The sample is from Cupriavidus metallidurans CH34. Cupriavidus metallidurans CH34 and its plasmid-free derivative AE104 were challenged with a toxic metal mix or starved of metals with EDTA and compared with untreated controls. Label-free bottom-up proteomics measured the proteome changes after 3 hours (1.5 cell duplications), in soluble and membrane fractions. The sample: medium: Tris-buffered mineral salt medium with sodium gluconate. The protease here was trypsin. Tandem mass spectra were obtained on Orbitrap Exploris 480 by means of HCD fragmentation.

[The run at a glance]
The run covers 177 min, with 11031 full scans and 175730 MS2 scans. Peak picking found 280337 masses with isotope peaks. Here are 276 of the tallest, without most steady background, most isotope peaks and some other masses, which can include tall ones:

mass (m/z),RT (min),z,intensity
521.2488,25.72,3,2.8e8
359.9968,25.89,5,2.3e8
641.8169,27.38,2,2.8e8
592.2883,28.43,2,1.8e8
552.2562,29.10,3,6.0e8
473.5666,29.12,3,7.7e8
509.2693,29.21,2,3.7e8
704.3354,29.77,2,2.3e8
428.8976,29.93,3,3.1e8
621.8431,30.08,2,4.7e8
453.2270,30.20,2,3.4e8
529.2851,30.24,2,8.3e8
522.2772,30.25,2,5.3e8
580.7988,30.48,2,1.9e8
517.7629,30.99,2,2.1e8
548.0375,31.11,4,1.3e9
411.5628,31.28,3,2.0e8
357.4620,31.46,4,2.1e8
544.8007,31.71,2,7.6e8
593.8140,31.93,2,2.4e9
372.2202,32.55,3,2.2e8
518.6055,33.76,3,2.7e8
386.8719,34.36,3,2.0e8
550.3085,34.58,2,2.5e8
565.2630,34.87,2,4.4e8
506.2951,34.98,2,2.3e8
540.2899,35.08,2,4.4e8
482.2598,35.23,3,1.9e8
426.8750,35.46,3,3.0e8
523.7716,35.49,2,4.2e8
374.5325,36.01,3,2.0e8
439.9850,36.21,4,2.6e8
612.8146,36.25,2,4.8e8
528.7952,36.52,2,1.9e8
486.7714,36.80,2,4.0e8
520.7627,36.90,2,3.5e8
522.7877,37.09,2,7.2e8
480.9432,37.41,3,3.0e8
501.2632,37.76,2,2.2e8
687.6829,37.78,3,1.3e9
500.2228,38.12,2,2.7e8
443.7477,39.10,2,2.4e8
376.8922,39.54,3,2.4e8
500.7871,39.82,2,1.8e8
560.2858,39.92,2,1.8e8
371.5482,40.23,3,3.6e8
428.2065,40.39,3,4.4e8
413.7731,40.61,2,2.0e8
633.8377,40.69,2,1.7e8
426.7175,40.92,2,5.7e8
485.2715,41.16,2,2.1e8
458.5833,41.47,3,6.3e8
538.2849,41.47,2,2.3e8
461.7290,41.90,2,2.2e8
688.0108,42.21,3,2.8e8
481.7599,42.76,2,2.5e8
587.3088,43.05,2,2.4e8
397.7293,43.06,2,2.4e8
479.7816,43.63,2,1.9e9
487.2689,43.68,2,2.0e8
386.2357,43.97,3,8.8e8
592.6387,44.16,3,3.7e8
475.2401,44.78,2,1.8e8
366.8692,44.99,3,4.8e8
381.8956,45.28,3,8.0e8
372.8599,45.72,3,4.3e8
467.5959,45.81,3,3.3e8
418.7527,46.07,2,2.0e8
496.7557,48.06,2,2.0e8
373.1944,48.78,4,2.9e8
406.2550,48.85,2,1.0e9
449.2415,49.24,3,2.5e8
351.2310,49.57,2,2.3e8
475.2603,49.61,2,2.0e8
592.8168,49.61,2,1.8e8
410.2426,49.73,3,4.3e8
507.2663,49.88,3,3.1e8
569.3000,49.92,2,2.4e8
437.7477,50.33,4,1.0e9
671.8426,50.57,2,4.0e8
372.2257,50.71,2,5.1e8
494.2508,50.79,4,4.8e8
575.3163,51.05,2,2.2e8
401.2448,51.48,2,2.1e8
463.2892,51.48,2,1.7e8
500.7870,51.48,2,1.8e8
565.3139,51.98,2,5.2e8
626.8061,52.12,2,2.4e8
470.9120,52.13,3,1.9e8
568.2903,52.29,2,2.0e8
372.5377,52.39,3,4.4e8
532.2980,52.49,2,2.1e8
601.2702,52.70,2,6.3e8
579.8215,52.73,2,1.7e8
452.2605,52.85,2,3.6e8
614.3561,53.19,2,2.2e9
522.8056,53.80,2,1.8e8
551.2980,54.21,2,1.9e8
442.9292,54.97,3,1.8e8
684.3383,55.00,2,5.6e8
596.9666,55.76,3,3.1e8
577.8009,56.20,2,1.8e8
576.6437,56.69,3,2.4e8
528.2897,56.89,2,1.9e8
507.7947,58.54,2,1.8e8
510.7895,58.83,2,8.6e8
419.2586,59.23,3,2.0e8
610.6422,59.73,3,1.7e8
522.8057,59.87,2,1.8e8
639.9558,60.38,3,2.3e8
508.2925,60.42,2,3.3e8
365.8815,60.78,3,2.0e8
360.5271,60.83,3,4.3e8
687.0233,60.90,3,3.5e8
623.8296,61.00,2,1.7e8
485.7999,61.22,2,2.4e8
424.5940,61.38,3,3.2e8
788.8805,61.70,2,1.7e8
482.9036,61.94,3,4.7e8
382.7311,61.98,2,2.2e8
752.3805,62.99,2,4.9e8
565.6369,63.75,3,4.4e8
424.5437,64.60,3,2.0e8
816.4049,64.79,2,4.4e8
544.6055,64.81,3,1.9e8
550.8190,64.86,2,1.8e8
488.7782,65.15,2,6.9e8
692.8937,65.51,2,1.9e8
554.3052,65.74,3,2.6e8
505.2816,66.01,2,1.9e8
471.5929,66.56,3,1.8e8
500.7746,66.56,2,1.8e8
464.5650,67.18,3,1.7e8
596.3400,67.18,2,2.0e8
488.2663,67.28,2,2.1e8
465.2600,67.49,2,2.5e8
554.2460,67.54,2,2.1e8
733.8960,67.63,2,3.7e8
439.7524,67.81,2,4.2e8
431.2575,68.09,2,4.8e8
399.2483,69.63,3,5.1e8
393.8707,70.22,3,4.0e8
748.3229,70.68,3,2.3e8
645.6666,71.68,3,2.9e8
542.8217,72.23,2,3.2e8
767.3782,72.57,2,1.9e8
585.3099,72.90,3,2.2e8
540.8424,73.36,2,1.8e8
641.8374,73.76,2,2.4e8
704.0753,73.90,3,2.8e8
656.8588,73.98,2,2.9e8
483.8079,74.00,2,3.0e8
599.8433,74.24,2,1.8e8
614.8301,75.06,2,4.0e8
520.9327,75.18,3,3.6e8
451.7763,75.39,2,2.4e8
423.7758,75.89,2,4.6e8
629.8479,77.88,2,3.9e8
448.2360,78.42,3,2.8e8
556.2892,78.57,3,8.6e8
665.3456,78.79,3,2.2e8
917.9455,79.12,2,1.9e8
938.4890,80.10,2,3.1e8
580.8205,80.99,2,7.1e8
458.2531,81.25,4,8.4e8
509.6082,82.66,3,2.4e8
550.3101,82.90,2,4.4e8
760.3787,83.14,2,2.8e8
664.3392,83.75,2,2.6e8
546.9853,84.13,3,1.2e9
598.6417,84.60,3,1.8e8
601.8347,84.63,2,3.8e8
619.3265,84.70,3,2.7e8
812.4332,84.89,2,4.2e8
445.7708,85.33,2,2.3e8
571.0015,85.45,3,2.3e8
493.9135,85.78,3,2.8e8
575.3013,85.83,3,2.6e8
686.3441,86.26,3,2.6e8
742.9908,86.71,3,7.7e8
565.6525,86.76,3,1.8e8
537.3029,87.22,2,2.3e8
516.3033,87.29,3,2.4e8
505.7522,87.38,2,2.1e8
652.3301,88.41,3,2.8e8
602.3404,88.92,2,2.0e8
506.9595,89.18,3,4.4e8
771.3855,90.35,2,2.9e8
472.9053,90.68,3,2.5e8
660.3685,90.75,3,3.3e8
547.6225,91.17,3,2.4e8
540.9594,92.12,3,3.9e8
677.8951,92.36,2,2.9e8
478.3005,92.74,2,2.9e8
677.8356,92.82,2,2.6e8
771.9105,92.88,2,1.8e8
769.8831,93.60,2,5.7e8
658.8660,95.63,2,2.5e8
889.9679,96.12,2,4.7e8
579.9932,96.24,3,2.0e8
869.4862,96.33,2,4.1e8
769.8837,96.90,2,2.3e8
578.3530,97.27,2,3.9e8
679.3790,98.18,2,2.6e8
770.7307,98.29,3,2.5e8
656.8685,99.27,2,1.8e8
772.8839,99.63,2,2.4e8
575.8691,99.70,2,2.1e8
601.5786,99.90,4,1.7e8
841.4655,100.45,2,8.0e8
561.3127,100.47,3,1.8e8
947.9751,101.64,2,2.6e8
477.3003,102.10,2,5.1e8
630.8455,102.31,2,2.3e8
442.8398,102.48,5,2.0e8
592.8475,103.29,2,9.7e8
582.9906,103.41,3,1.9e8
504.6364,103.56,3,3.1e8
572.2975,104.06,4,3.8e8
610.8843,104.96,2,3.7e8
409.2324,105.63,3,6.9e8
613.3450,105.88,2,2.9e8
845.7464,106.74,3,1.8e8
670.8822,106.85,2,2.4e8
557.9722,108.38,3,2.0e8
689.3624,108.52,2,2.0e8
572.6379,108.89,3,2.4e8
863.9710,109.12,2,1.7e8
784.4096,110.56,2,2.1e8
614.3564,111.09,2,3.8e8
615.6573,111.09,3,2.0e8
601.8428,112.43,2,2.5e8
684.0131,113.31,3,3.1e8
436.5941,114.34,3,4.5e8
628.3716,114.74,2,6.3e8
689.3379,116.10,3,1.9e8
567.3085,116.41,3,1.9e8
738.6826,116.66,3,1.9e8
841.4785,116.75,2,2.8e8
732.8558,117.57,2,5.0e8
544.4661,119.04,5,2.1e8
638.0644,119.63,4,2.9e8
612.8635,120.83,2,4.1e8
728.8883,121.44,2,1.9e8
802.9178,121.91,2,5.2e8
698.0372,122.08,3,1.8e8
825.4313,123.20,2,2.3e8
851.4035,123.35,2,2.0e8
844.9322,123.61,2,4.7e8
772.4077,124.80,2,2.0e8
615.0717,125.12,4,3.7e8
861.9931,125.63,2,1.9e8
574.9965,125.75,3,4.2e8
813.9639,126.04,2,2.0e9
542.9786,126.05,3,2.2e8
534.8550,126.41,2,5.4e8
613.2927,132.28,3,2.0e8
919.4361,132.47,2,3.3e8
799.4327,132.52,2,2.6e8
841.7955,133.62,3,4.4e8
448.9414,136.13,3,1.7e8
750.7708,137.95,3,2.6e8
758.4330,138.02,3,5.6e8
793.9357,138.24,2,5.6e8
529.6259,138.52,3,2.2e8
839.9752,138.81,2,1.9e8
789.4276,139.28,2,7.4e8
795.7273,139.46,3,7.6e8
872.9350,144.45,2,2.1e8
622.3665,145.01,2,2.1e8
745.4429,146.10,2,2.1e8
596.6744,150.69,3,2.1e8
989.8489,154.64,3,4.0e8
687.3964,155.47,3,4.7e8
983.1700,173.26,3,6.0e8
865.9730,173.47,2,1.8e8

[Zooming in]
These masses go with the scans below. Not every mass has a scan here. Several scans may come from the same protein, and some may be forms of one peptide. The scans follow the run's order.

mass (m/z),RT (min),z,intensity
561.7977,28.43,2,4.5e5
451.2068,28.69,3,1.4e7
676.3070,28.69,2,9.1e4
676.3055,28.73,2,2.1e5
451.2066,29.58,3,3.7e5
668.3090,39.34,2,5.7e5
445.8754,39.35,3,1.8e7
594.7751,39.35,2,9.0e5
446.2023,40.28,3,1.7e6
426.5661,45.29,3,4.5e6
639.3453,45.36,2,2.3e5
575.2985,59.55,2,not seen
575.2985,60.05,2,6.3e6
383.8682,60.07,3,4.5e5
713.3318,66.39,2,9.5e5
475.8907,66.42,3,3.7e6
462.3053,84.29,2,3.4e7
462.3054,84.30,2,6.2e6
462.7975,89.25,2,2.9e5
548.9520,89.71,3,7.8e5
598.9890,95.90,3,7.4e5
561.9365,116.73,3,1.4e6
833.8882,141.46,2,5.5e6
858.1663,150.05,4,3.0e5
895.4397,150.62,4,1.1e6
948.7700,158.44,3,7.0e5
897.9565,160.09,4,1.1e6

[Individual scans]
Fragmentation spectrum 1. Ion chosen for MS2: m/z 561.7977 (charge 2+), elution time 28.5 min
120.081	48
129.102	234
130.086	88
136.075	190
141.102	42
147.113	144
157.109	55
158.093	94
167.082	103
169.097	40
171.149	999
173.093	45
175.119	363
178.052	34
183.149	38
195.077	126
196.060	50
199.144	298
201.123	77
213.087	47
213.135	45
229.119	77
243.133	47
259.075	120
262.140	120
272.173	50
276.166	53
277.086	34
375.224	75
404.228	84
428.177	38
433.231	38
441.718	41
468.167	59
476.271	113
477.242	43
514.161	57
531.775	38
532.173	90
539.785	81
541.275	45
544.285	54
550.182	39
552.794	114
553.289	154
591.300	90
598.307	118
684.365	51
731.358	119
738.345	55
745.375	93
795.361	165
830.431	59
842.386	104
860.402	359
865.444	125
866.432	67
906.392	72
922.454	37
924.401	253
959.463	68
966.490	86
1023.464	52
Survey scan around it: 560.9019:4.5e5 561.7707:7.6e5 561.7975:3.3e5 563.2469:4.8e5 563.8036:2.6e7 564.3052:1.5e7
Fragment ions:
175.119	y1 +R
276.166	y2 +T
865.444	y7
433.231	y7++
966.490	y8 +T
684.365	b6
157.109	y1-H2O
158.093	y1-NH3
552.794	p-H2O++
553.289	p-NH3++
136.075	imm. Y
Potential peptides:
1. RTPISEYTR, probability 75%
From: DNA gyrase subunit A (gyrA, Q1LQH7), if the peptide is right
Probable second peptide in the scan: VVEGM(ox)DTIDK, charge 2, m/z 561.77; its peaks: y1 147.113, b2 199.144, y2 262.140, y3 375.224, y4 476.271, y5 591.300, y7 795.361, y8 924.401, y9 1023.464

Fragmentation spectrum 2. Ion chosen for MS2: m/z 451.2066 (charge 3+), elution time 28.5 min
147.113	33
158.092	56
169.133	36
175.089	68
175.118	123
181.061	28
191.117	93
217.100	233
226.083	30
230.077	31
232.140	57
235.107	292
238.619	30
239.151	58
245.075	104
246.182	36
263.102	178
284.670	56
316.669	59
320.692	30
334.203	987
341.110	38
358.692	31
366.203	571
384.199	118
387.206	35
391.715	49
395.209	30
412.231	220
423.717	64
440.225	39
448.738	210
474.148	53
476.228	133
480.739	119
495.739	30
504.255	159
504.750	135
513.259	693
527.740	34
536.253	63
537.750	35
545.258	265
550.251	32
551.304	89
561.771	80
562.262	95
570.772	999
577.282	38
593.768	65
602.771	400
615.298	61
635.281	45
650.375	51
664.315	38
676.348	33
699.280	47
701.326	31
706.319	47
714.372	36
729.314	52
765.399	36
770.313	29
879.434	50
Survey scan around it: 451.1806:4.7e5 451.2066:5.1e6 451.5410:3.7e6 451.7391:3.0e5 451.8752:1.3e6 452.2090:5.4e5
Fragment ions:
175.118	y1 +R
232.140	y2 +G
476.228	y4 +PM(ox)
238.619	y4++
316.669	y5++ +R
366.203	y6++ +V
423.717	y7++ +D
480.739	y8++ +N
545.258	y9++ +E
602.771	y10++ +D
263.102	b2 +FD
158.092	y1-NH3
412.231	y4-CH4SO
615.298	y5-NH3
284.670	y5-CH4SO++
714.372	y6-NH3
334.203	y6-CH4SO++
391.715	y7-CH4SO++
448.738	y8-CH4SO++
513.259	y9-CH4SO++
536.253	y9-H2O++
570.772	y10-CH4SO++
593.768	y10-H2O++
235.107	a2
474.148	internal DEND
Potential peptides:
1. FDENDVRPM(ox)GR, probability 99%
From: DNA gyrase subunit A (gyrA, Q1LQH7)

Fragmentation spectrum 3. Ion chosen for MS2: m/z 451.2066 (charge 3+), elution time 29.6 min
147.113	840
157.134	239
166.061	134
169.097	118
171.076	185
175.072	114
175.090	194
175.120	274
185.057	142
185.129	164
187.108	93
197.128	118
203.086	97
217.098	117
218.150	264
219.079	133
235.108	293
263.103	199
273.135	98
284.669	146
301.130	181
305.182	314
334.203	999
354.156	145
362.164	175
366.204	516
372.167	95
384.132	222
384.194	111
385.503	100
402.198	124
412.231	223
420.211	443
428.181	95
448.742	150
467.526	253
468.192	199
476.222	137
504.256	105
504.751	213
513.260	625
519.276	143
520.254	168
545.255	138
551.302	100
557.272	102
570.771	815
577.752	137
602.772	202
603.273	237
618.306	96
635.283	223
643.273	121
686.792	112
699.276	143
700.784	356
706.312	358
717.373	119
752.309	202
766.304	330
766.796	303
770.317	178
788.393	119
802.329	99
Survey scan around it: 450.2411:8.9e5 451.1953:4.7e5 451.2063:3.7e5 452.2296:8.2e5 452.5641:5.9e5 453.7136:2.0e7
The same precursor as scan 2. Recurring here: that scan's b2, y1, y6++, y9++ and y10++.
Fragment ions:
175.120	y1 +R
366.204	y6++
545.255	y9++ +END
602.772	y10++ +D
263.103	b2 +FD
412.231	y4-CH4SO
334.203	y6-CH4SO++
513.260	y9-CH4SO++
570.771	y10-CH4SO++
235.108	a2
603.273	y10++ isotope
Potential peptides:
1. FDENDVRPM(ox)GR, probability 90%
From: DNA gyrase subunit A (gyrA, Q1LQH7)

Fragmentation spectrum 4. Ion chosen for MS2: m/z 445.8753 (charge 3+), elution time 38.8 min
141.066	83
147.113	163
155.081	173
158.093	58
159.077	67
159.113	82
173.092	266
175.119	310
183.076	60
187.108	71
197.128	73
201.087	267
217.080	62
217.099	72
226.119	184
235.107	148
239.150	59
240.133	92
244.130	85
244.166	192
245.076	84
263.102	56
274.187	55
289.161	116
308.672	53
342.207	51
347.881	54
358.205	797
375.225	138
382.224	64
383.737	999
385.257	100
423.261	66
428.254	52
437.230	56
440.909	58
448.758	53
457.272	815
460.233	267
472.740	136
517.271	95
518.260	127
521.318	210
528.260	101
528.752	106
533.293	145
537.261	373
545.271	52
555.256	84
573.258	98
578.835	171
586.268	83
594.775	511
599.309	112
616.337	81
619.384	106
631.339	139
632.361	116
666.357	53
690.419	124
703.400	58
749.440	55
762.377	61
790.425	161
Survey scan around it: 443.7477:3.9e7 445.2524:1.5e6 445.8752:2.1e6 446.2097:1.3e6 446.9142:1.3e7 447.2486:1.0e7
Against scan 2, this peptide measures about 15.99 Da lighter. The peaks in common include that scan's b2 and y1. Shifted by that mass, divided by the ion's charge: scan 2's y4 to 460.233, y5++ to 308.672, y6++ to 358.205, y8++ to 472.740, y9++ to 537.261.
Fragment ions:
175.119	y1 +R
460.233	y4 +PMG
616.337	y5 +R
308.672	y5++
358.205	y6++ +V
472.740	y8++ +ND
537.261	y9++ +E
594.775	y10++ +D
263.102	b2 +FD
158.093	y1-NH3
599.309	y5-NH3
528.260	y9-H2O++
528.752	y9-NH3++
235.107	a2
Potential peptides:
1. FDENDVRPMGR, probability 99%
From: DNA gyrase subunit A (gyrA, Q1LQH7)

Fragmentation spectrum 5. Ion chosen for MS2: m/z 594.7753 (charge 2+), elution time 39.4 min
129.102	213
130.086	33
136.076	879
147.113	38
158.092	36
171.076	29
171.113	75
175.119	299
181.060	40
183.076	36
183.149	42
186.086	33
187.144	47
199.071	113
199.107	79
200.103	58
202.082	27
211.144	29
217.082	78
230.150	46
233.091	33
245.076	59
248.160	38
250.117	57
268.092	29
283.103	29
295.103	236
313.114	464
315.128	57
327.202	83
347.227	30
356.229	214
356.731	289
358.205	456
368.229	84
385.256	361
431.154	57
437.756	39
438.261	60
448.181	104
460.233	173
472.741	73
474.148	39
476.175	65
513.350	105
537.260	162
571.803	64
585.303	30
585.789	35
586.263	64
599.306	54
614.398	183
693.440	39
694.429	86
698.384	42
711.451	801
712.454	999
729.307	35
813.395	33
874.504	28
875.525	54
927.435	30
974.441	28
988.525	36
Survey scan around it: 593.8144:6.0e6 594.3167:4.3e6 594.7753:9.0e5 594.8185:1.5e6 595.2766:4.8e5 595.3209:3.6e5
Relative to scan 4, this peptide measures about 147.07 Da lighter. The two peak together, so the shorter may have broken off the longer in the ion source. Shared peaks include scan 4's y1, y4, y6++, y8++ and y9++.
Fragment ions:
175.119	y1 +R
460.233	y4 +PMG
358.205	y6++ +VR
472.741	y8++ +ND
537.260	y9++ +E
245.076	b2 +DE
474.148	b4 +ND
729.307	b6 +VR
158.092	y1-NH3
599.306	y5-NH3
698.384	y6-NH3
813.395	y7-NH3
927.435	y8-NH3
217.082	a2
586.263	p-NH3++
Potential peptides:
1. DENDVRPMGR, probability 99%
From: DNA gyrase subunit A (gyrA, Q1LQH7)

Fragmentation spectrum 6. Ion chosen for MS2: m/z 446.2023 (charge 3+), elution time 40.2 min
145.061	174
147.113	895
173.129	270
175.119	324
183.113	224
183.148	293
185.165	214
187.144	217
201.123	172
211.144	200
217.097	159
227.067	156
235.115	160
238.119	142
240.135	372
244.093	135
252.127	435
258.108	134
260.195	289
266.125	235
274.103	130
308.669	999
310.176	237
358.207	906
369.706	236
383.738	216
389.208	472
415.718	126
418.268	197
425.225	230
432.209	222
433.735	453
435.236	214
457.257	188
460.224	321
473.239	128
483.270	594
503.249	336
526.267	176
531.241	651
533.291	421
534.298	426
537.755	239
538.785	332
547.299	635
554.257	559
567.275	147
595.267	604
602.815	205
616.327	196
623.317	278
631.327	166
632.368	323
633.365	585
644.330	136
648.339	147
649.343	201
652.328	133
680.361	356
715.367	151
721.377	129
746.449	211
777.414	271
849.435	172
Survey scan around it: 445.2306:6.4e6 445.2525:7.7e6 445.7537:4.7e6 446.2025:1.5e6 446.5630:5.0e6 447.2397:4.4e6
Relative to scan 4, this peptide measures about 0.98 Da heavier. Recurring here: scan 4's y1, y5, y5++ and y6++. Shifted by that mass, divided by the ion's charge: scan 4's y8++ to 473.239, y9++ to 537.755, y10++ to 595.267.
Fragment ions:
175.119	y1 +R
616.327	y5
308.669	y5++
358.207	y6++ +V
415.718	y7++ +D
473.239	y8++ +N(deam)
537.755	y9++ +E
595.267	y10++ +D
Potential peptides:
1. FDEN(deam)DVRPMGR, probability 98%
From: DNA gyrase subunit A (gyrA, Q1LQH7)

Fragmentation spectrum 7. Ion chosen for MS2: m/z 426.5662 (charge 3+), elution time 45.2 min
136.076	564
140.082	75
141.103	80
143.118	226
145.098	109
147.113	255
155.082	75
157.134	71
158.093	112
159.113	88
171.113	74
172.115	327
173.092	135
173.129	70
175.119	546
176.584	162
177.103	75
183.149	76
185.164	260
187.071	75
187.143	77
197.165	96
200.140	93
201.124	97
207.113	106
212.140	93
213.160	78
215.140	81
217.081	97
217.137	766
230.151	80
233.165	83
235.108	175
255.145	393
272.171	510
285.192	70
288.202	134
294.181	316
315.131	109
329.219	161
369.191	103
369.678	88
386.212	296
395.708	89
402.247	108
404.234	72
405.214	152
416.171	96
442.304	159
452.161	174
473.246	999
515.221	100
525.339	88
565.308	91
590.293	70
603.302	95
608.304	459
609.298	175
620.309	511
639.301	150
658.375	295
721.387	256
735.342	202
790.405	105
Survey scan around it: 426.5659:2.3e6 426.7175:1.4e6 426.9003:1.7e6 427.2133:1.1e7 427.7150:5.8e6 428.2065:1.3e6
Fragment ions:
175.119	y1 +R
272.171	y2 +P
386.212	y3 +N
473.246	y4 +S
620.309	y5 +F
735.342	y6 +D
230.151	b2 +KT
329.219	b3 +V
442.304	b4 +L
658.375	b6 +TD
158.093	y1-NH3
255.145	y2-NH3
369.191	y3-NH3
212.140	b2-H2O
525.339	b5-H2O
Potential peptides:
1. KTVLTDFSNPR, probability 99%
From: DNA gyrase subunit A (gyrA, Q1LQH7)

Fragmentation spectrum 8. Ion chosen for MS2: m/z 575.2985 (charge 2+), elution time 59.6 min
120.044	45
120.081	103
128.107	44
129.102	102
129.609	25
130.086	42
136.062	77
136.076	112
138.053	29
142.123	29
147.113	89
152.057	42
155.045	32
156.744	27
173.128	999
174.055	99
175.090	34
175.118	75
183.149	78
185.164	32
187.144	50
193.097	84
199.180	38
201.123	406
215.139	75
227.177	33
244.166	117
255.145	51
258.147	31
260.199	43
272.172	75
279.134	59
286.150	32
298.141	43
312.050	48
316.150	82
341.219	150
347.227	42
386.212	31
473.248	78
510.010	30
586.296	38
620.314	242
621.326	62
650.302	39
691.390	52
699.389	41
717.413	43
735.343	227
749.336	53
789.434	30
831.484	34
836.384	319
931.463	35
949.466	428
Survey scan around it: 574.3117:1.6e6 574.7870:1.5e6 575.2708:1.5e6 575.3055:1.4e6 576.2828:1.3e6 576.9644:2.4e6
Against scan 7, the neutral mass is about 128.09 Da lighter. Shared peaks include that scan's y1, y2, y3, y4, y5 and y6. Shifted by that mass: that scan's b3 to 201.123 (b2 here).
Fragment ions:
175.118	y1 +R
272.172	y2 +P
386.212	y3 +N
473.248	y4 +S
620.314	y5 +F
735.343	y6 +D
836.384	y7 +T
949.466	y8 +L
201.123	b2 +TV
255.145	y2-NH3
931.463	y8-H2O
173.128	a2
187.144	internal LT-CO
215.139	internal LT
120.081	imm. F
Potential peptides:
1. TVLTDFSNPR, probability 99%
From: DNA gyrase subunit A (gyrA, Q1LQH7)

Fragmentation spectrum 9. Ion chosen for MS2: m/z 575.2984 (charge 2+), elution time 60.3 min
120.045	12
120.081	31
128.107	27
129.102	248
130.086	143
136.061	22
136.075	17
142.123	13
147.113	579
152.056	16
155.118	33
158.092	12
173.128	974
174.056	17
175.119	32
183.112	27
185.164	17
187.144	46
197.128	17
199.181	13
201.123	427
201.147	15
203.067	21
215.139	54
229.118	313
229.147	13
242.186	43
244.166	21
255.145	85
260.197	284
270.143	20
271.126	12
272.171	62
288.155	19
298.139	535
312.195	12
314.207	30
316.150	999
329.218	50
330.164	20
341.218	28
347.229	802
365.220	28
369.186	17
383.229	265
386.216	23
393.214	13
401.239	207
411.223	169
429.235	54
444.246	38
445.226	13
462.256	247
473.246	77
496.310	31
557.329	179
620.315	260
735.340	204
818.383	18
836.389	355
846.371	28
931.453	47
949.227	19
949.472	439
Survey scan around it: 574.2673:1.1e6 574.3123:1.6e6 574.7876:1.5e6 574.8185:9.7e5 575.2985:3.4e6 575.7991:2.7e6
Same precursor as scan 8. Shared peaks include that scan's y1, y2, y3, y4, y5, y6, y7 and y8.
Fragment ions:
175.119	y1 +R
272.171	y2 +P
386.216	y3 +N
473.246	y4 +S
620.315	y5 +F
735.340	y6 +D
836.389	y7 +T
949.472	y8 +L
201.123	b2 +TV
314.207	b3 +L
158.092	y1-NH3
255.145	y2-NH3
369.186	y3-NH3
818.383	y7-H2O
183.112	b2-H2O
173.128	a2
330.164	internal LTD
429.235	internal VLTD
120.081	imm. F
Potential peptides:
1. TVLTDFSNPR, probability 99%
From: DNA gyrase subunit A (gyrA, Q1LQH7)

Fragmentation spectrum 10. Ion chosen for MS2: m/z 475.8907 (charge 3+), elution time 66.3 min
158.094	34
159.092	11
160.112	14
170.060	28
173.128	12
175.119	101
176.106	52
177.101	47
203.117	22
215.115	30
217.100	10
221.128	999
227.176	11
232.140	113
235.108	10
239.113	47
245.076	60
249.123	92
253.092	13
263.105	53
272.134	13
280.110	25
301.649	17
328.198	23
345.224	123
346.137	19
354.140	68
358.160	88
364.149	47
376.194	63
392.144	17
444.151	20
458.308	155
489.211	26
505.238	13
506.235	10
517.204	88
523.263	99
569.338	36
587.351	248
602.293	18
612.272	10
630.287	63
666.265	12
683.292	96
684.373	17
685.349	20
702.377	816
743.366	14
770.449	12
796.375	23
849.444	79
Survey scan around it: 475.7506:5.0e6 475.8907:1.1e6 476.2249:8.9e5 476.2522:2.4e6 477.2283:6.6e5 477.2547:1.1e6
Fragment ions:
175.119	y1 +R
376.194	y3 +SN
523.263	y4 +F
683.292	y5 +C(cam)
796.375	y6 +L
239.113	b2 +TH
354.140	b3 +D
517.204	b4 +Y
630.287	b5 +I
743.366	b6 +L
158.094	y1-NH3
272.134	y2-NH3
506.235	y4-NH3
666.265	y5-NH3
612.272	b5-H2O
489.211	a4
602.293	a5
Potential peptides:
1. THDYILC(cam)FSNR, probability 99%
From: DNA gyrase subunit A (gyrA, Q1LQH7)

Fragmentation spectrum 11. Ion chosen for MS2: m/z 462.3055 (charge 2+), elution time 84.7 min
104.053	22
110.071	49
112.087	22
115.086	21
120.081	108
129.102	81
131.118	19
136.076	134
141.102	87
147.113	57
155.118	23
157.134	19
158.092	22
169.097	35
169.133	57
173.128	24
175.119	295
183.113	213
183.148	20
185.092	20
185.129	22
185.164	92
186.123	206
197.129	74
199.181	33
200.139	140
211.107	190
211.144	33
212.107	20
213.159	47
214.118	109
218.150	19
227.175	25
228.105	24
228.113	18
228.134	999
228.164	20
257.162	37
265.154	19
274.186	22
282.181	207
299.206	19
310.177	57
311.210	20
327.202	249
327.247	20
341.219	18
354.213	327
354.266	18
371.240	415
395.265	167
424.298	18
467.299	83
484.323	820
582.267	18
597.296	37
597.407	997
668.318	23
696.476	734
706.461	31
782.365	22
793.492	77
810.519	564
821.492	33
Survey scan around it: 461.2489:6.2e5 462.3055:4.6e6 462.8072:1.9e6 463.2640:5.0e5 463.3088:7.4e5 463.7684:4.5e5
Fragment ions:
175.119	y1 +R
274.186	y2 +V
371.240	y3 +P
484.323	y4 +L
597.407	y5 +I
299.206	y5++
696.476	y6 +V
810.519	y7 +N
228.134	b2 +IN
327.202	b3 +V
158.092	y1-NH3
257.162	y2-NH3
354.213	y3-NH3
467.299	y4-NH3
793.492	y7-NH3
211.107	b2-NH3
310.177	b3-NH3
200.139	a2
169.133	internal PV-CO
183.148	internal LP-CO
185.164	internal VI-CO
186.123	internal NV-CO
197.129	internal PV
199.181	internal IL-CO
211.144	internal LP
213.159	internal VI
214.118	internal NV
227.175	internal IL
112.087	imm. R-NH3
Potential peptides:
1. INVILPVR, probability 99%
From: DNA gyrase subunit A (gyrA, Q1LQH7)

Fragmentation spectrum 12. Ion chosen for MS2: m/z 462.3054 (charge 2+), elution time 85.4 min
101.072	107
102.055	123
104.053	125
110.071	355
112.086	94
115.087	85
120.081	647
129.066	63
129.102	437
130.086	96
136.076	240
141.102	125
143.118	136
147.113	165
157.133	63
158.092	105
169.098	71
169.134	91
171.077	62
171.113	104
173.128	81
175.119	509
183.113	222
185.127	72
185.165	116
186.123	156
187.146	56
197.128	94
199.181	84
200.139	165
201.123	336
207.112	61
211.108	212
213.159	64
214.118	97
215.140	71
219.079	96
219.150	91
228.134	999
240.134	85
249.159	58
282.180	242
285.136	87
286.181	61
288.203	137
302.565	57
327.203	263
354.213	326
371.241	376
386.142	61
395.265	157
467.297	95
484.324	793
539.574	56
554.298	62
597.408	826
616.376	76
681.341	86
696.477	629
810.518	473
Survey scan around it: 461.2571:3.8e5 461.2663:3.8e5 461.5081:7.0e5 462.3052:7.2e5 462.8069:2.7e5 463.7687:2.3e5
The same precursor as scan 11. The peaks in common include scan 11's b2, b3, y1, y3, y4, y5, y6 and y7.
Fragment ions:
175.119	y1 +R
371.241	y3 +PV
484.324	y4 +L
597.408	y5 +I
696.477	y6 +V
810.518	y7 +N
228.134	b2 +IN
327.203	b3 +V
158.092	y1-NH3
354.213	y3-NH3
467.297	y4-NH3
211.108	b2-NH3
200.139	a2
169.134	internal PV-CO
185.165	internal VI-CO
186.123	internal NV-CO
197.128	internal PV
213.159	internal VI
214.118	internal NV
112.086	imm. R-NH3
Potential peptides:
1. INVILPVR, probability 99%
From: DNA gyrase subunit A (gyrA, Q1LQH7)

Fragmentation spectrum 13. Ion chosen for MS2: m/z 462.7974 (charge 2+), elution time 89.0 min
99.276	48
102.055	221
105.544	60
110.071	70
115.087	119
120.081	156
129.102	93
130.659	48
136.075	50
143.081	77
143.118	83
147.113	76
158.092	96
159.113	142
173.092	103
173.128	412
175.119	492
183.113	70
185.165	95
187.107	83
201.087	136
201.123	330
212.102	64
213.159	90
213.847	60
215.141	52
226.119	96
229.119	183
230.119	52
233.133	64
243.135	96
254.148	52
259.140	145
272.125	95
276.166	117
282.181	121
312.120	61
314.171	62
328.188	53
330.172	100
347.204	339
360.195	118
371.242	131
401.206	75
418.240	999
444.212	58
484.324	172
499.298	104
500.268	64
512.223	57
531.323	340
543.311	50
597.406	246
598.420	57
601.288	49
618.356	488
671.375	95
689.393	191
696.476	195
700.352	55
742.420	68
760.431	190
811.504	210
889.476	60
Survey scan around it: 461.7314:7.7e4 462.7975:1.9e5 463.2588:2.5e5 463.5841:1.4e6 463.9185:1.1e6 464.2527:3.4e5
Relative to scan 11, this peptide measures about 0.98 Da heavier. Shared peaks include scan 11's y1, y3, y4, y5 and y6. Shifted by that mass: that scan's b2 to 229.119, b3 to 328.188, y7 to 811.504.
Fragment ions:
175.119	y1 +R
371.242	y3 +PV
484.324	y4 +L
597.406	y5 +I
696.476	y6 +V
811.504	y7 +N(deam)
229.119	b2 +IN(deam)
328.188	b3 +V
158.092	y1-NH3
201.123	a2
Potential peptides:
1. IN(deam)VILPVR, probability 99%
From: DNA gyrase subunit A (gyrA, Q1LQH7)

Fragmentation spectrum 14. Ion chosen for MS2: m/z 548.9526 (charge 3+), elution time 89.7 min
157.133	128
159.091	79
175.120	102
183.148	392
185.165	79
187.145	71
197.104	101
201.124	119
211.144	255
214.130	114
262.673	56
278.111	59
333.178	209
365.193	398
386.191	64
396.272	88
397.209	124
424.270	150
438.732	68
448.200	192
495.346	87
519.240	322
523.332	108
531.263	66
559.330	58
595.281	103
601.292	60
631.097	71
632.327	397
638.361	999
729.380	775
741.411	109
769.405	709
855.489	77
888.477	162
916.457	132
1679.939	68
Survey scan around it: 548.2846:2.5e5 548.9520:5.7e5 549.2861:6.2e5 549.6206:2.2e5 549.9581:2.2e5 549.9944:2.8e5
Fragment ions:
333.178	y3 +GEK
448.200	y4 +D
519.240	y5 +A
632.327	y6 +L
729.380	y7 +P
365.193	y7++
438.732	y8++ +F
214.130	b2 +GR
424.270	b4 +PI
523.332	b5 +V
638.361	b6 +N(deam)
769.405	b7 +M
197.104	b2-NH3
396.272	a4
741.411	a7
183.148	internal PI-CO
211.144	internal PI
397.209	internal PLAD
Potential peptides:
1. GRPIVN(deam)MFPLADGEK, probability 99%
From: DNA gyrase subunit A (gyrA, Q1LQH7)

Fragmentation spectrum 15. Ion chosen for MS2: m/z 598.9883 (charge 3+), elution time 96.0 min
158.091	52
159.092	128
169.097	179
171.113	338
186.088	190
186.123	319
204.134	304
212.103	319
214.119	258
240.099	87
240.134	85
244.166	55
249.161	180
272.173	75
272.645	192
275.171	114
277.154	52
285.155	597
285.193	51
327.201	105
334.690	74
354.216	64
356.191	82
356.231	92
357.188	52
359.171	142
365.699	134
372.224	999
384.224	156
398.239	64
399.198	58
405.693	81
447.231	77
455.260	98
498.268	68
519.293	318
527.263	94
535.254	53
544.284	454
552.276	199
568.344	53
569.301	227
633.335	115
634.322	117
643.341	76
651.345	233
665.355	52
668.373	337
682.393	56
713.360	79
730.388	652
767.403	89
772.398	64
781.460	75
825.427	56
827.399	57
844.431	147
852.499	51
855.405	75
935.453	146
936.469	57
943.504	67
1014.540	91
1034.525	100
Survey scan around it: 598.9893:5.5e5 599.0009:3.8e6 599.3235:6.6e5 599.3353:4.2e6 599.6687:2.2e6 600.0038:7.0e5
Fragment ions:
447.231	y4
544.284	y5 +P
272.645	y5++
643.341	y6 +V
772.398	y7 +E
935.453	y8 +Y
1034.525	y9 +V
171.113	b1 +(cam)-L
633.335	b4 +YWL
767.403	b12++
158.091	y1-NH3
527.263	y5-NH3
730.388	b11-NH3++
159.092	imm. W
Potential peptides:
1. (cam)-LYWLKVYEVPQGSR, probability 45%
2. LYWLK(cam)VYEVPQGSR, probability 30%
From: DNA gyrase subunit A (gyrA, Q1LQH7), if the peptide is right

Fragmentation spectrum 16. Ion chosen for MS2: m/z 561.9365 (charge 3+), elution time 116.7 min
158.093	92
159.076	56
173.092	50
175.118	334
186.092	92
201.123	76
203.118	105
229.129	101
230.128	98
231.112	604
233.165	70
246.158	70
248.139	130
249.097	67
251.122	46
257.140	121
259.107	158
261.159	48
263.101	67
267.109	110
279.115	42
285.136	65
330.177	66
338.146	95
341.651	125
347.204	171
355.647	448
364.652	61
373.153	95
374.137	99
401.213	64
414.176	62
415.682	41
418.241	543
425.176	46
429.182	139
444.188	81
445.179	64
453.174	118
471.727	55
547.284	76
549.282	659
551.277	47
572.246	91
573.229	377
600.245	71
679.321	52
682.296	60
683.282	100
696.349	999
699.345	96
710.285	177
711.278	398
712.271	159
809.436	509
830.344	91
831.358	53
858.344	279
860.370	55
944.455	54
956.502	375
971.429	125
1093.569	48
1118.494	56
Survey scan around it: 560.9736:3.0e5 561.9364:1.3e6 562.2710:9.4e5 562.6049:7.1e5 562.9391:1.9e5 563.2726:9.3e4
Fragment ions:
175.118	y1 +R
246.158	y2 +A
347.204	y3 +T
418.241	y4 +A
549.282	y5 +M
696.349	y6 +F
809.436	y7 +I
956.502	y8 +F
1093.569	y9 +H
547.284	y9++
364.652	b6++
158.093	y1-NH3
229.129	y2-NH3
330.177	y3-NH3
401.213	y4-NH3
679.321	y6-NH3
259.107	b2-NH3
373.153	b3-H2O
374.137	b3-NH3
444.188	b4-H2O
445.179	b4-NH3
573.229	b5-H2O
710.285	b6-H2O
711.278	b6-NH3
355.647	b6-H2O++
858.344	b7-NH3
429.182	b7-H2O++
971.429	b8-NH3
1118.494	b9-NH3
248.139	a2
173.092	internal AT
233.165	internal FI-CO
249.097	internal EH-H2O
251.122	internal FM-CO
257.140	internal HF-CO
261.159	internal FI
263.101	internal FD
267.109	internal EH
279.115	internal FM
285.136	internal HF
338.146	internal AEH
414.176	internal EHF
453.174	internal DAEH
Potential peptides:
1. QFDAEHFIFMATAR, probability 99%
From: DNA gyrase subunit A (gyrA, Q1LQH7)

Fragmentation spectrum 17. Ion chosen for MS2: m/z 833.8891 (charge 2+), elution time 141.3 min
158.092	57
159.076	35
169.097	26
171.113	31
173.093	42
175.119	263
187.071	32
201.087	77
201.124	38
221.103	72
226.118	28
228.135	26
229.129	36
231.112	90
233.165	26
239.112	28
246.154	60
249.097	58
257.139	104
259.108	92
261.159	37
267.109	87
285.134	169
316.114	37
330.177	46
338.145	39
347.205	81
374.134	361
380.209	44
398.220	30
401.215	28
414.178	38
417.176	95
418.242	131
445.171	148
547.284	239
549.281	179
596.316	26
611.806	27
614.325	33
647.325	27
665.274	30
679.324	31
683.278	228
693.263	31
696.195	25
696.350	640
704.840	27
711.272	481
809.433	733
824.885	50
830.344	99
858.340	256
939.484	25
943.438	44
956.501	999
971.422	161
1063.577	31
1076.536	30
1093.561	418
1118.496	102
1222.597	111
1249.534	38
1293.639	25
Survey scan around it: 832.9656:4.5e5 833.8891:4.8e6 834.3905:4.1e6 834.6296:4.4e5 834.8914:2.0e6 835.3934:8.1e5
Against scan 16, the neutral mass is about 17.02 Da lighter. Recurring here: that scan's y3, y4, y5, y6, y7, y8, y9 and y9++.
Fragment ions:
175.119	y1 +R
246.154	y2 +A
347.205	y3 +T
418.242	y4 +A
549.281	y5 +M
696.350	y6 +F
809.433	y7 +I
956.501	y8 +F
1093.561	y9 +H
547.284	y9++
1222.597	y10 +E
611.806	y10++
1293.639	y11 +A
647.325	y11++
704.840	y12++ +D
259.108	b2 +(pyro)-QF
374.134	b3 +D
445.171	b4 +A
711.272	b6 +EH
858.340	b7 +F
971.422	b8 +I
1118.496	b9 +F
1249.534	b10 +M
158.092	y1-NH3
229.129	y2-NH3
330.177	y3-NH3
401.215	y4-NH3
679.324	y6-NH3
939.484	y8-NH3
1076.536	y9-NH3
693.263	b6-H2O
231.112	a2
417.176	a4
683.278	a6
830.344	a7
824.885	p-H2O++
159.076	internal DA-CO
173.093	internal AT
187.071	internal DA
201.087	internal AE
233.165	internal FI-CO
239.112	internal EH-CO
249.097	internal EH-H2O
257.139	internal HF-CO
261.159	internal FI
267.109	internal EH
285.134	internal HF
316.114	internal DAE
338.145	internal AEH
398.220	internal HFI
414.178	internal EHF
Potential peptides:
1. (pyro)-QFDAEHFIFMATAR, probability 99%
From: DNA gyrase subunit A (gyrA, Q1LQH7)

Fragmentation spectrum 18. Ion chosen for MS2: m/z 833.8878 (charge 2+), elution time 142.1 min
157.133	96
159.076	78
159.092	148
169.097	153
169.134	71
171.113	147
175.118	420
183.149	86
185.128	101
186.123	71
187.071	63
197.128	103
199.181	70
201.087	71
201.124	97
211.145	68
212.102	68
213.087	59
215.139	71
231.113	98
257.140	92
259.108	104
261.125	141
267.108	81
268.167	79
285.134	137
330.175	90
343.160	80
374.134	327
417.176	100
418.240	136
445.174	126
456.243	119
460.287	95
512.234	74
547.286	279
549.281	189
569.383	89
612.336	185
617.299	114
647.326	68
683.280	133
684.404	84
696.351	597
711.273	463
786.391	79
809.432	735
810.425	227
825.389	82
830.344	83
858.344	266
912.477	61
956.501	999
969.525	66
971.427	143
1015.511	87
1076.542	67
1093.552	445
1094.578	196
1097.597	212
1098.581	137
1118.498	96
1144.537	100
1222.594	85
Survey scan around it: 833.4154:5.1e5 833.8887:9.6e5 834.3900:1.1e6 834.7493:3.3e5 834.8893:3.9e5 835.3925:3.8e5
Same precursor as scan 17. Shared peaks include scan 17's y5, y6, y7, y8, y9, y9++, y10 and y11++.
Fragment ions:
175.118	y1 +R
418.240	y4 +ATA
549.281	y5 +M
696.351	y6 +F
809.432	y7 +I
956.501	y8 +F
1093.552	y9 +H
547.286	y9++
1222.594	y10 +E
647.326	y11++ +A
259.108	b2 +(pyro)-QF
374.134	b3 +D
445.174	b4 +A
711.273	b6 +EH
858.344	b7 +F
971.427	b8 +I
1118.498	b9 +F
330.175	y3-NH3
1076.542	y9-NH3
231.113	a2
417.176	a4
683.280	a6
830.344	a7
825.389	p-NH3++
159.076	internal DA-CO
187.071	internal DA
201.087	internal AE
257.140	internal HF-CO
267.108	internal EH
285.134	internal HF
Potential peptides:
1. (pyro)-QFDAEHFIFMATAR, probability 99%
From: DNA gyrase subunit A (gyrA, Q1LQH7)

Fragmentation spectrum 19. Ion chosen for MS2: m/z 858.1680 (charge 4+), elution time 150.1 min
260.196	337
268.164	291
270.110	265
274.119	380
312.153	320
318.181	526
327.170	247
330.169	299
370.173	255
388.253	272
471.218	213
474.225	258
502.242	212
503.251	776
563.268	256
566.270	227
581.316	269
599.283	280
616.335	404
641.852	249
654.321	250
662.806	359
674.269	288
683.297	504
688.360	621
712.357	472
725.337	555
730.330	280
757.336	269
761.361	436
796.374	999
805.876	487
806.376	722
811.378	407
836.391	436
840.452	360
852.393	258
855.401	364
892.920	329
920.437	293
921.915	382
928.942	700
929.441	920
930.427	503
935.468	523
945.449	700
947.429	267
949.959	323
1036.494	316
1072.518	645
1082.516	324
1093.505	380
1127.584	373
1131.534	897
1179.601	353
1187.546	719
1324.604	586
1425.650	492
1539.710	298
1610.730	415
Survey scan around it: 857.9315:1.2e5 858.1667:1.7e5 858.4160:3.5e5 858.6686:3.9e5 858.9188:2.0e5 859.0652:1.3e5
Fragment ions:
683.297	y5
796.374	y6 +L
1072.518	y8 +YI
1187.546	y9 +D
1324.604	y10 +H
662.806	y10++
1425.650	y11 +T
1539.710	y12 +N
1610.730	y13 +A
805.876	y13++
855.401	y14++ +V
928.942	y15++ +F
1093.505	y18++ +DTL
1082.516	y27+++
945.449	b9
1131.534	b10 +W
566.270	b10++
920.437	y15-NH3++
268.164	b3-H2O
274.119	internal LC(cam)
318.181	internal FVA
806.376	y13++ isotope
929.441	y15++ isotope
Potential peptides:
1. LATATKEDDWIDTLFVANTHDYILC(cam)FSNR, probability 99%
From: DNA gyrase subunit A (gyrA, Q1LQH7)

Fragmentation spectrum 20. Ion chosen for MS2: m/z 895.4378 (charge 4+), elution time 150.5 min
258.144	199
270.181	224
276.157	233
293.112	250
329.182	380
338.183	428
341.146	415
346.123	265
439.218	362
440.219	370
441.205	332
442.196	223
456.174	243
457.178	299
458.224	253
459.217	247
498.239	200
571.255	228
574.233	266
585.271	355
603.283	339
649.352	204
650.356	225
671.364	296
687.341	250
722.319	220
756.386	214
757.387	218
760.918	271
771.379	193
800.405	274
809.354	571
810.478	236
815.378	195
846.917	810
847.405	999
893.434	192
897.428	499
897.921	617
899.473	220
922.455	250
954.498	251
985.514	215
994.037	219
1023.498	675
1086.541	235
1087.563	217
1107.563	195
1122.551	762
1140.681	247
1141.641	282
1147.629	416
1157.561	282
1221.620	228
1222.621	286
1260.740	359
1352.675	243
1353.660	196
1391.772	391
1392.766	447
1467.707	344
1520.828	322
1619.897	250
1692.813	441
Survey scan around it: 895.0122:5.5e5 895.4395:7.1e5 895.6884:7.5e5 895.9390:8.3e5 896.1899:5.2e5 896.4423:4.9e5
Fragment ions:
498.239	y4
585.271	y5 +S
722.319	y6 +H
809.354	y7 +S
922.455	y8 +L
1023.498	y9 +T
1122.551	y10 +V
1221.620	y11 +V
1352.675	y12 +M
1467.707	y13 +D
1692.813	y15 +PQ
846.917	y15++
897.428	y16++ +T
329.182	b3 +SQI
458.224	b4 +E
756.386	b7 +LNA
440.219	b4-H2O
441.205	b4-NH3
338.183	internal LSH
341.146	internal PQD
346.123	internal DTE
442.196	internal TPQD
571.255	internal PQDMV
1222.621	y11 isotope
Potential peptides:
1. SQIELNATELDTEDLITPQDMVVTLSHSGYMK, probability 90%
From: DNA gyrase subunit A (gyrA, Q1LQH7)
Probable second peptide in the scan: GIVQMLDLLRPIYEK, charge 2, m/z 894.51; its peaks: b3 270.181, y2 276.157, y3 439.218, y5 649.352, b7 757.387

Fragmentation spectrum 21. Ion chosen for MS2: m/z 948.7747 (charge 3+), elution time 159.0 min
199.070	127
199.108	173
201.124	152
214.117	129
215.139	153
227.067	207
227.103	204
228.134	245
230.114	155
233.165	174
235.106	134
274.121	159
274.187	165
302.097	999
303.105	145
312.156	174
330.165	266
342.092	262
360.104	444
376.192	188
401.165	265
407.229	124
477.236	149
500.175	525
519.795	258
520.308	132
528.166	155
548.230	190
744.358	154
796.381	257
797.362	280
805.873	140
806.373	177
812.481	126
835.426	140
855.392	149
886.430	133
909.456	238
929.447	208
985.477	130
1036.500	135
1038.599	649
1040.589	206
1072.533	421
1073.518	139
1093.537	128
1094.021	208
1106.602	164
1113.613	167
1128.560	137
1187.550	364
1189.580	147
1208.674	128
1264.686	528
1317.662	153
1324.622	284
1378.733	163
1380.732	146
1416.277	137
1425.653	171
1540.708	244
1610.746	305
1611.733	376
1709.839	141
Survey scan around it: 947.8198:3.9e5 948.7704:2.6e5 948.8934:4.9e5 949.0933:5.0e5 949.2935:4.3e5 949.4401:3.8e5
Against scan 19, the neutral mass is about 585.34 Da lighter. The peaks in common include that scan's y6, y8, y9, y10, y11, y13, y13++ and y14++. Shifted by that mass: that scan's b9 to 360.104 (b3 here).
Fragment ions:
376.192	y3 +SNR
796.381	y6 +LC(cam)F
909.456	y7 +I
1072.533	y8 +Y
1187.550	y9 +D
1324.622	y10 +H
1425.653	y11 +T
1610.746	y13 +AN
805.873	y13++
1709.839	y14 +V
855.392	y14++
985.477	y16++ +LF
1093.537	y18++ +DT
360.104	b3 +EDD
797.362	y13-NH3++
227.067	b2-H2O
342.092	b3-H2O
528.166	b4-H2O
312.156	internal IDT-H2O
330.165	internal IDT
477.236	internal DTLF
806.373	y13++ isotope
Potential peptides:
1. EDDWIDTLFVANTHDYILC(cam)FSNR, probability 90%
From: DNA gyrase subunit A (gyrA, Q1LQH7)

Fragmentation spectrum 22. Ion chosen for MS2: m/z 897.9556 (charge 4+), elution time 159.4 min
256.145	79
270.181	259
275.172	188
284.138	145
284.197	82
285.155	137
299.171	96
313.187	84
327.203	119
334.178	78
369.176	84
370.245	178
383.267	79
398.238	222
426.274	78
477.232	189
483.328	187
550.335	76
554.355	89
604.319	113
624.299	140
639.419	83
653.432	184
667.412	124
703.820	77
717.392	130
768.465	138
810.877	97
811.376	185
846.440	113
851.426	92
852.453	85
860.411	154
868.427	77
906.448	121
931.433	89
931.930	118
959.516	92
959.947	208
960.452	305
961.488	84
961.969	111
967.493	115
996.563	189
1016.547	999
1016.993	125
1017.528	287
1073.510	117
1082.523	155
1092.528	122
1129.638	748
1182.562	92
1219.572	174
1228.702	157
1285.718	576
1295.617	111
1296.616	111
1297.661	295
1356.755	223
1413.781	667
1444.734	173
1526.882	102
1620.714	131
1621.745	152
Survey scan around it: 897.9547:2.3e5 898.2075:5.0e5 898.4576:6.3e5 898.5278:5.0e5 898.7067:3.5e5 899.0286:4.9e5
Fragment ions:
275.172	y3 +AGK
477.232	y5 +SD
624.299	y6 +F
868.427	y8 +ML
967.493	y9 +V
1082.523	y10 +D
1219.572	y11 +H
1620.714	y15
810.877	y15++
860.411	y16++ +V
931.433	y18++ +AA
959.947	y19++ +G
370.245	b4
483.328	b5 +I
653.432	b7 +AV
768.465	b8 +D
996.563	b10 +LD
1297.661	b13 +EGD
1444.734	b14 +F
284.197	internal GII
299.171	internal GAAV
313.187	internal IGAA
811.376	y15++ isotope
931.930	y18++ isotope
960.452	y19++ isotope
Potential peptides:
1. KAGIIAVDLDEGDFLIGAAVTDGQHDVMLFSDAGK, probability 99%
From: DNA gyrase subunit A (gyrA, Q1LQH7)
Probable second peptide in the scan: LGVIGAGVIGLELGSVWR, charge 2, m/z 898.53; its peaks: b3 270.181, b4 383.267, y5 604.319, b8 667.412, y9 1016.547, y10 1129.638, y11 1228.702, y12 1285.718, y14 1413.781

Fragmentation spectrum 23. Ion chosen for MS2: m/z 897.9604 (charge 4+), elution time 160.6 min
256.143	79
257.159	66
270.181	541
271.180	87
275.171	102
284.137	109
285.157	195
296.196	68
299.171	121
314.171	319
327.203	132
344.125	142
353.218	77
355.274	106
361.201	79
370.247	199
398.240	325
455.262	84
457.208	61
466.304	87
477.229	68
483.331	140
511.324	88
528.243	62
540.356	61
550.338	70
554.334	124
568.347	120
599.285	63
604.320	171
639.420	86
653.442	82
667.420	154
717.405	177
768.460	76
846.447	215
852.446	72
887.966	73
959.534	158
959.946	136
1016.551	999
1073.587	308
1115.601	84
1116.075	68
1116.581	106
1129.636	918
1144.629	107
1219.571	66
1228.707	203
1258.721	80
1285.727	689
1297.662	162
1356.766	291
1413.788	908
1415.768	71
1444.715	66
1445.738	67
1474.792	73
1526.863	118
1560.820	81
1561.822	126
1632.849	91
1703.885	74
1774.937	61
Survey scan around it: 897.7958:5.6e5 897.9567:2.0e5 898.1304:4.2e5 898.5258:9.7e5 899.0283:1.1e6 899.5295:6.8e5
The same precursor as scan 22. Recurring here: that scan's b7, b8, b13, b14, y3, y5, y11 and y19++.
Fragment ions:
275.171	y3 +AGK
477.229	y5 +SD
1219.571	y11
959.946	y19++
257.159	b3 +KAG
370.247	b4 +I
483.331	b5 +I
653.442	b7 +AV
768.460	b8 +D
1297.662	b13
1444.715	b14 +F
353.218	b4-NH3
466.304	b5-NH3
Potential peptides:
1. KAGIIAVDLDEGDFLIGAAVTDGQHDVMLFSDAGK, probability 90%
From: DNA gyrase subunit A (gyrA, Q1LQH7)
Probable second peptide in the scan: LGVIGAGVIGLELGSVWR, charge 2, m/z 898.53; its peaks: b3 270.181, b6 511.324, b7 568.347, y5 604.320, y6 717.405, y7 846.447, y8 959.534, y9 1016.551, y10 1129.636, y11 1228.707, y12 1285.727, y13 1356.766, y14 1413.788, y15 1526.863

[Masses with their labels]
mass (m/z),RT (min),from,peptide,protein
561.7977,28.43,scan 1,RTPISEYTR (uncertain),"gyrA, if the peptide is right"
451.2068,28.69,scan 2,FDENDVRPM(ox)GR,gyrA
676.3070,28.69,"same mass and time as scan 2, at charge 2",FDENDVRPM(ox)GR,gyrA
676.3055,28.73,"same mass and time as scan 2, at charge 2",FDENDVRPM(ox)GR,gyrA
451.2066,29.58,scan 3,FDENDVRPM(ox)GR,gyrA
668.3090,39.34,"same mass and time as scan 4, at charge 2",FDENDVRPMGR,gyrA
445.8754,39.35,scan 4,FDENDVRPMGR,gyrA
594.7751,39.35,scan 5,DENDVRPMGR,gyrA
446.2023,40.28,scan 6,FDEN(deam)DVRPMGR,gyrA
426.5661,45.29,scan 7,KTVLTDFSNPR,gyrA
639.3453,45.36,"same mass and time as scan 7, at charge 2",KTVLTDFSNPR,gyrA
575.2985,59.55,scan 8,TVLTDFSNPR,gyrA
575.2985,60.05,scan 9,TVLTDFSNPR,gyrA
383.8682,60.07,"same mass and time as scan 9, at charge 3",TVLTDFSNPR,gyrA
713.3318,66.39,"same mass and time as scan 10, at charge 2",THDYILC(cam)FSNR,gyrA
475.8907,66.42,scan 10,THDYILC(cam)FSNR,gyrA
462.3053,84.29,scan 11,INVILPVR,gyrA
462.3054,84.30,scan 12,INVILPVR,gyrA
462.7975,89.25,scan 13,IN(deam)VILPVR,gyrA
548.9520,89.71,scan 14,GRPIVN(deam)MFPLADGEK,gyrA
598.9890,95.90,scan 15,(cam)-LYWLKVYEVPQGSR (only a guess),"gyrA, if the peptide is right"
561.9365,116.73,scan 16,QFDAEHFIFMATAR,gyrA
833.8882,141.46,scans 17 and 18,(pyro)-QFDAEHFIFMATAR,gyrA
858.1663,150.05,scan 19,LATATKEDDWIDTLFVANTHDYILC(cam)FSNR,gyrA
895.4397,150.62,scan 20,SQIELNATELDTEDLITPQDMVVTLSHSGYMK,gyrA
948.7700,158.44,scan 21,EDDWIDTLFVANTHDYILC(cam)FSNR,gyrA
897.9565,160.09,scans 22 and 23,KAGIIAVDLDEGDFLIGAAVTDGQHDVMLFSDAGK,gyrA

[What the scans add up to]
- Scans 2, 3, 4, 5, 6, 7, 8, 9, 10, 11, 12, 13, 14, 16, 17, 18, 19, 20, 21, 22 and 23: 12 peptides of DNA gyrase subunit A (gyrA, Q1LQH7). These scans cover residues 526-557, 575-603, 623-659, 664-709 and 713-723 of its 897 residues. Scans 1 and 15 may belong here too.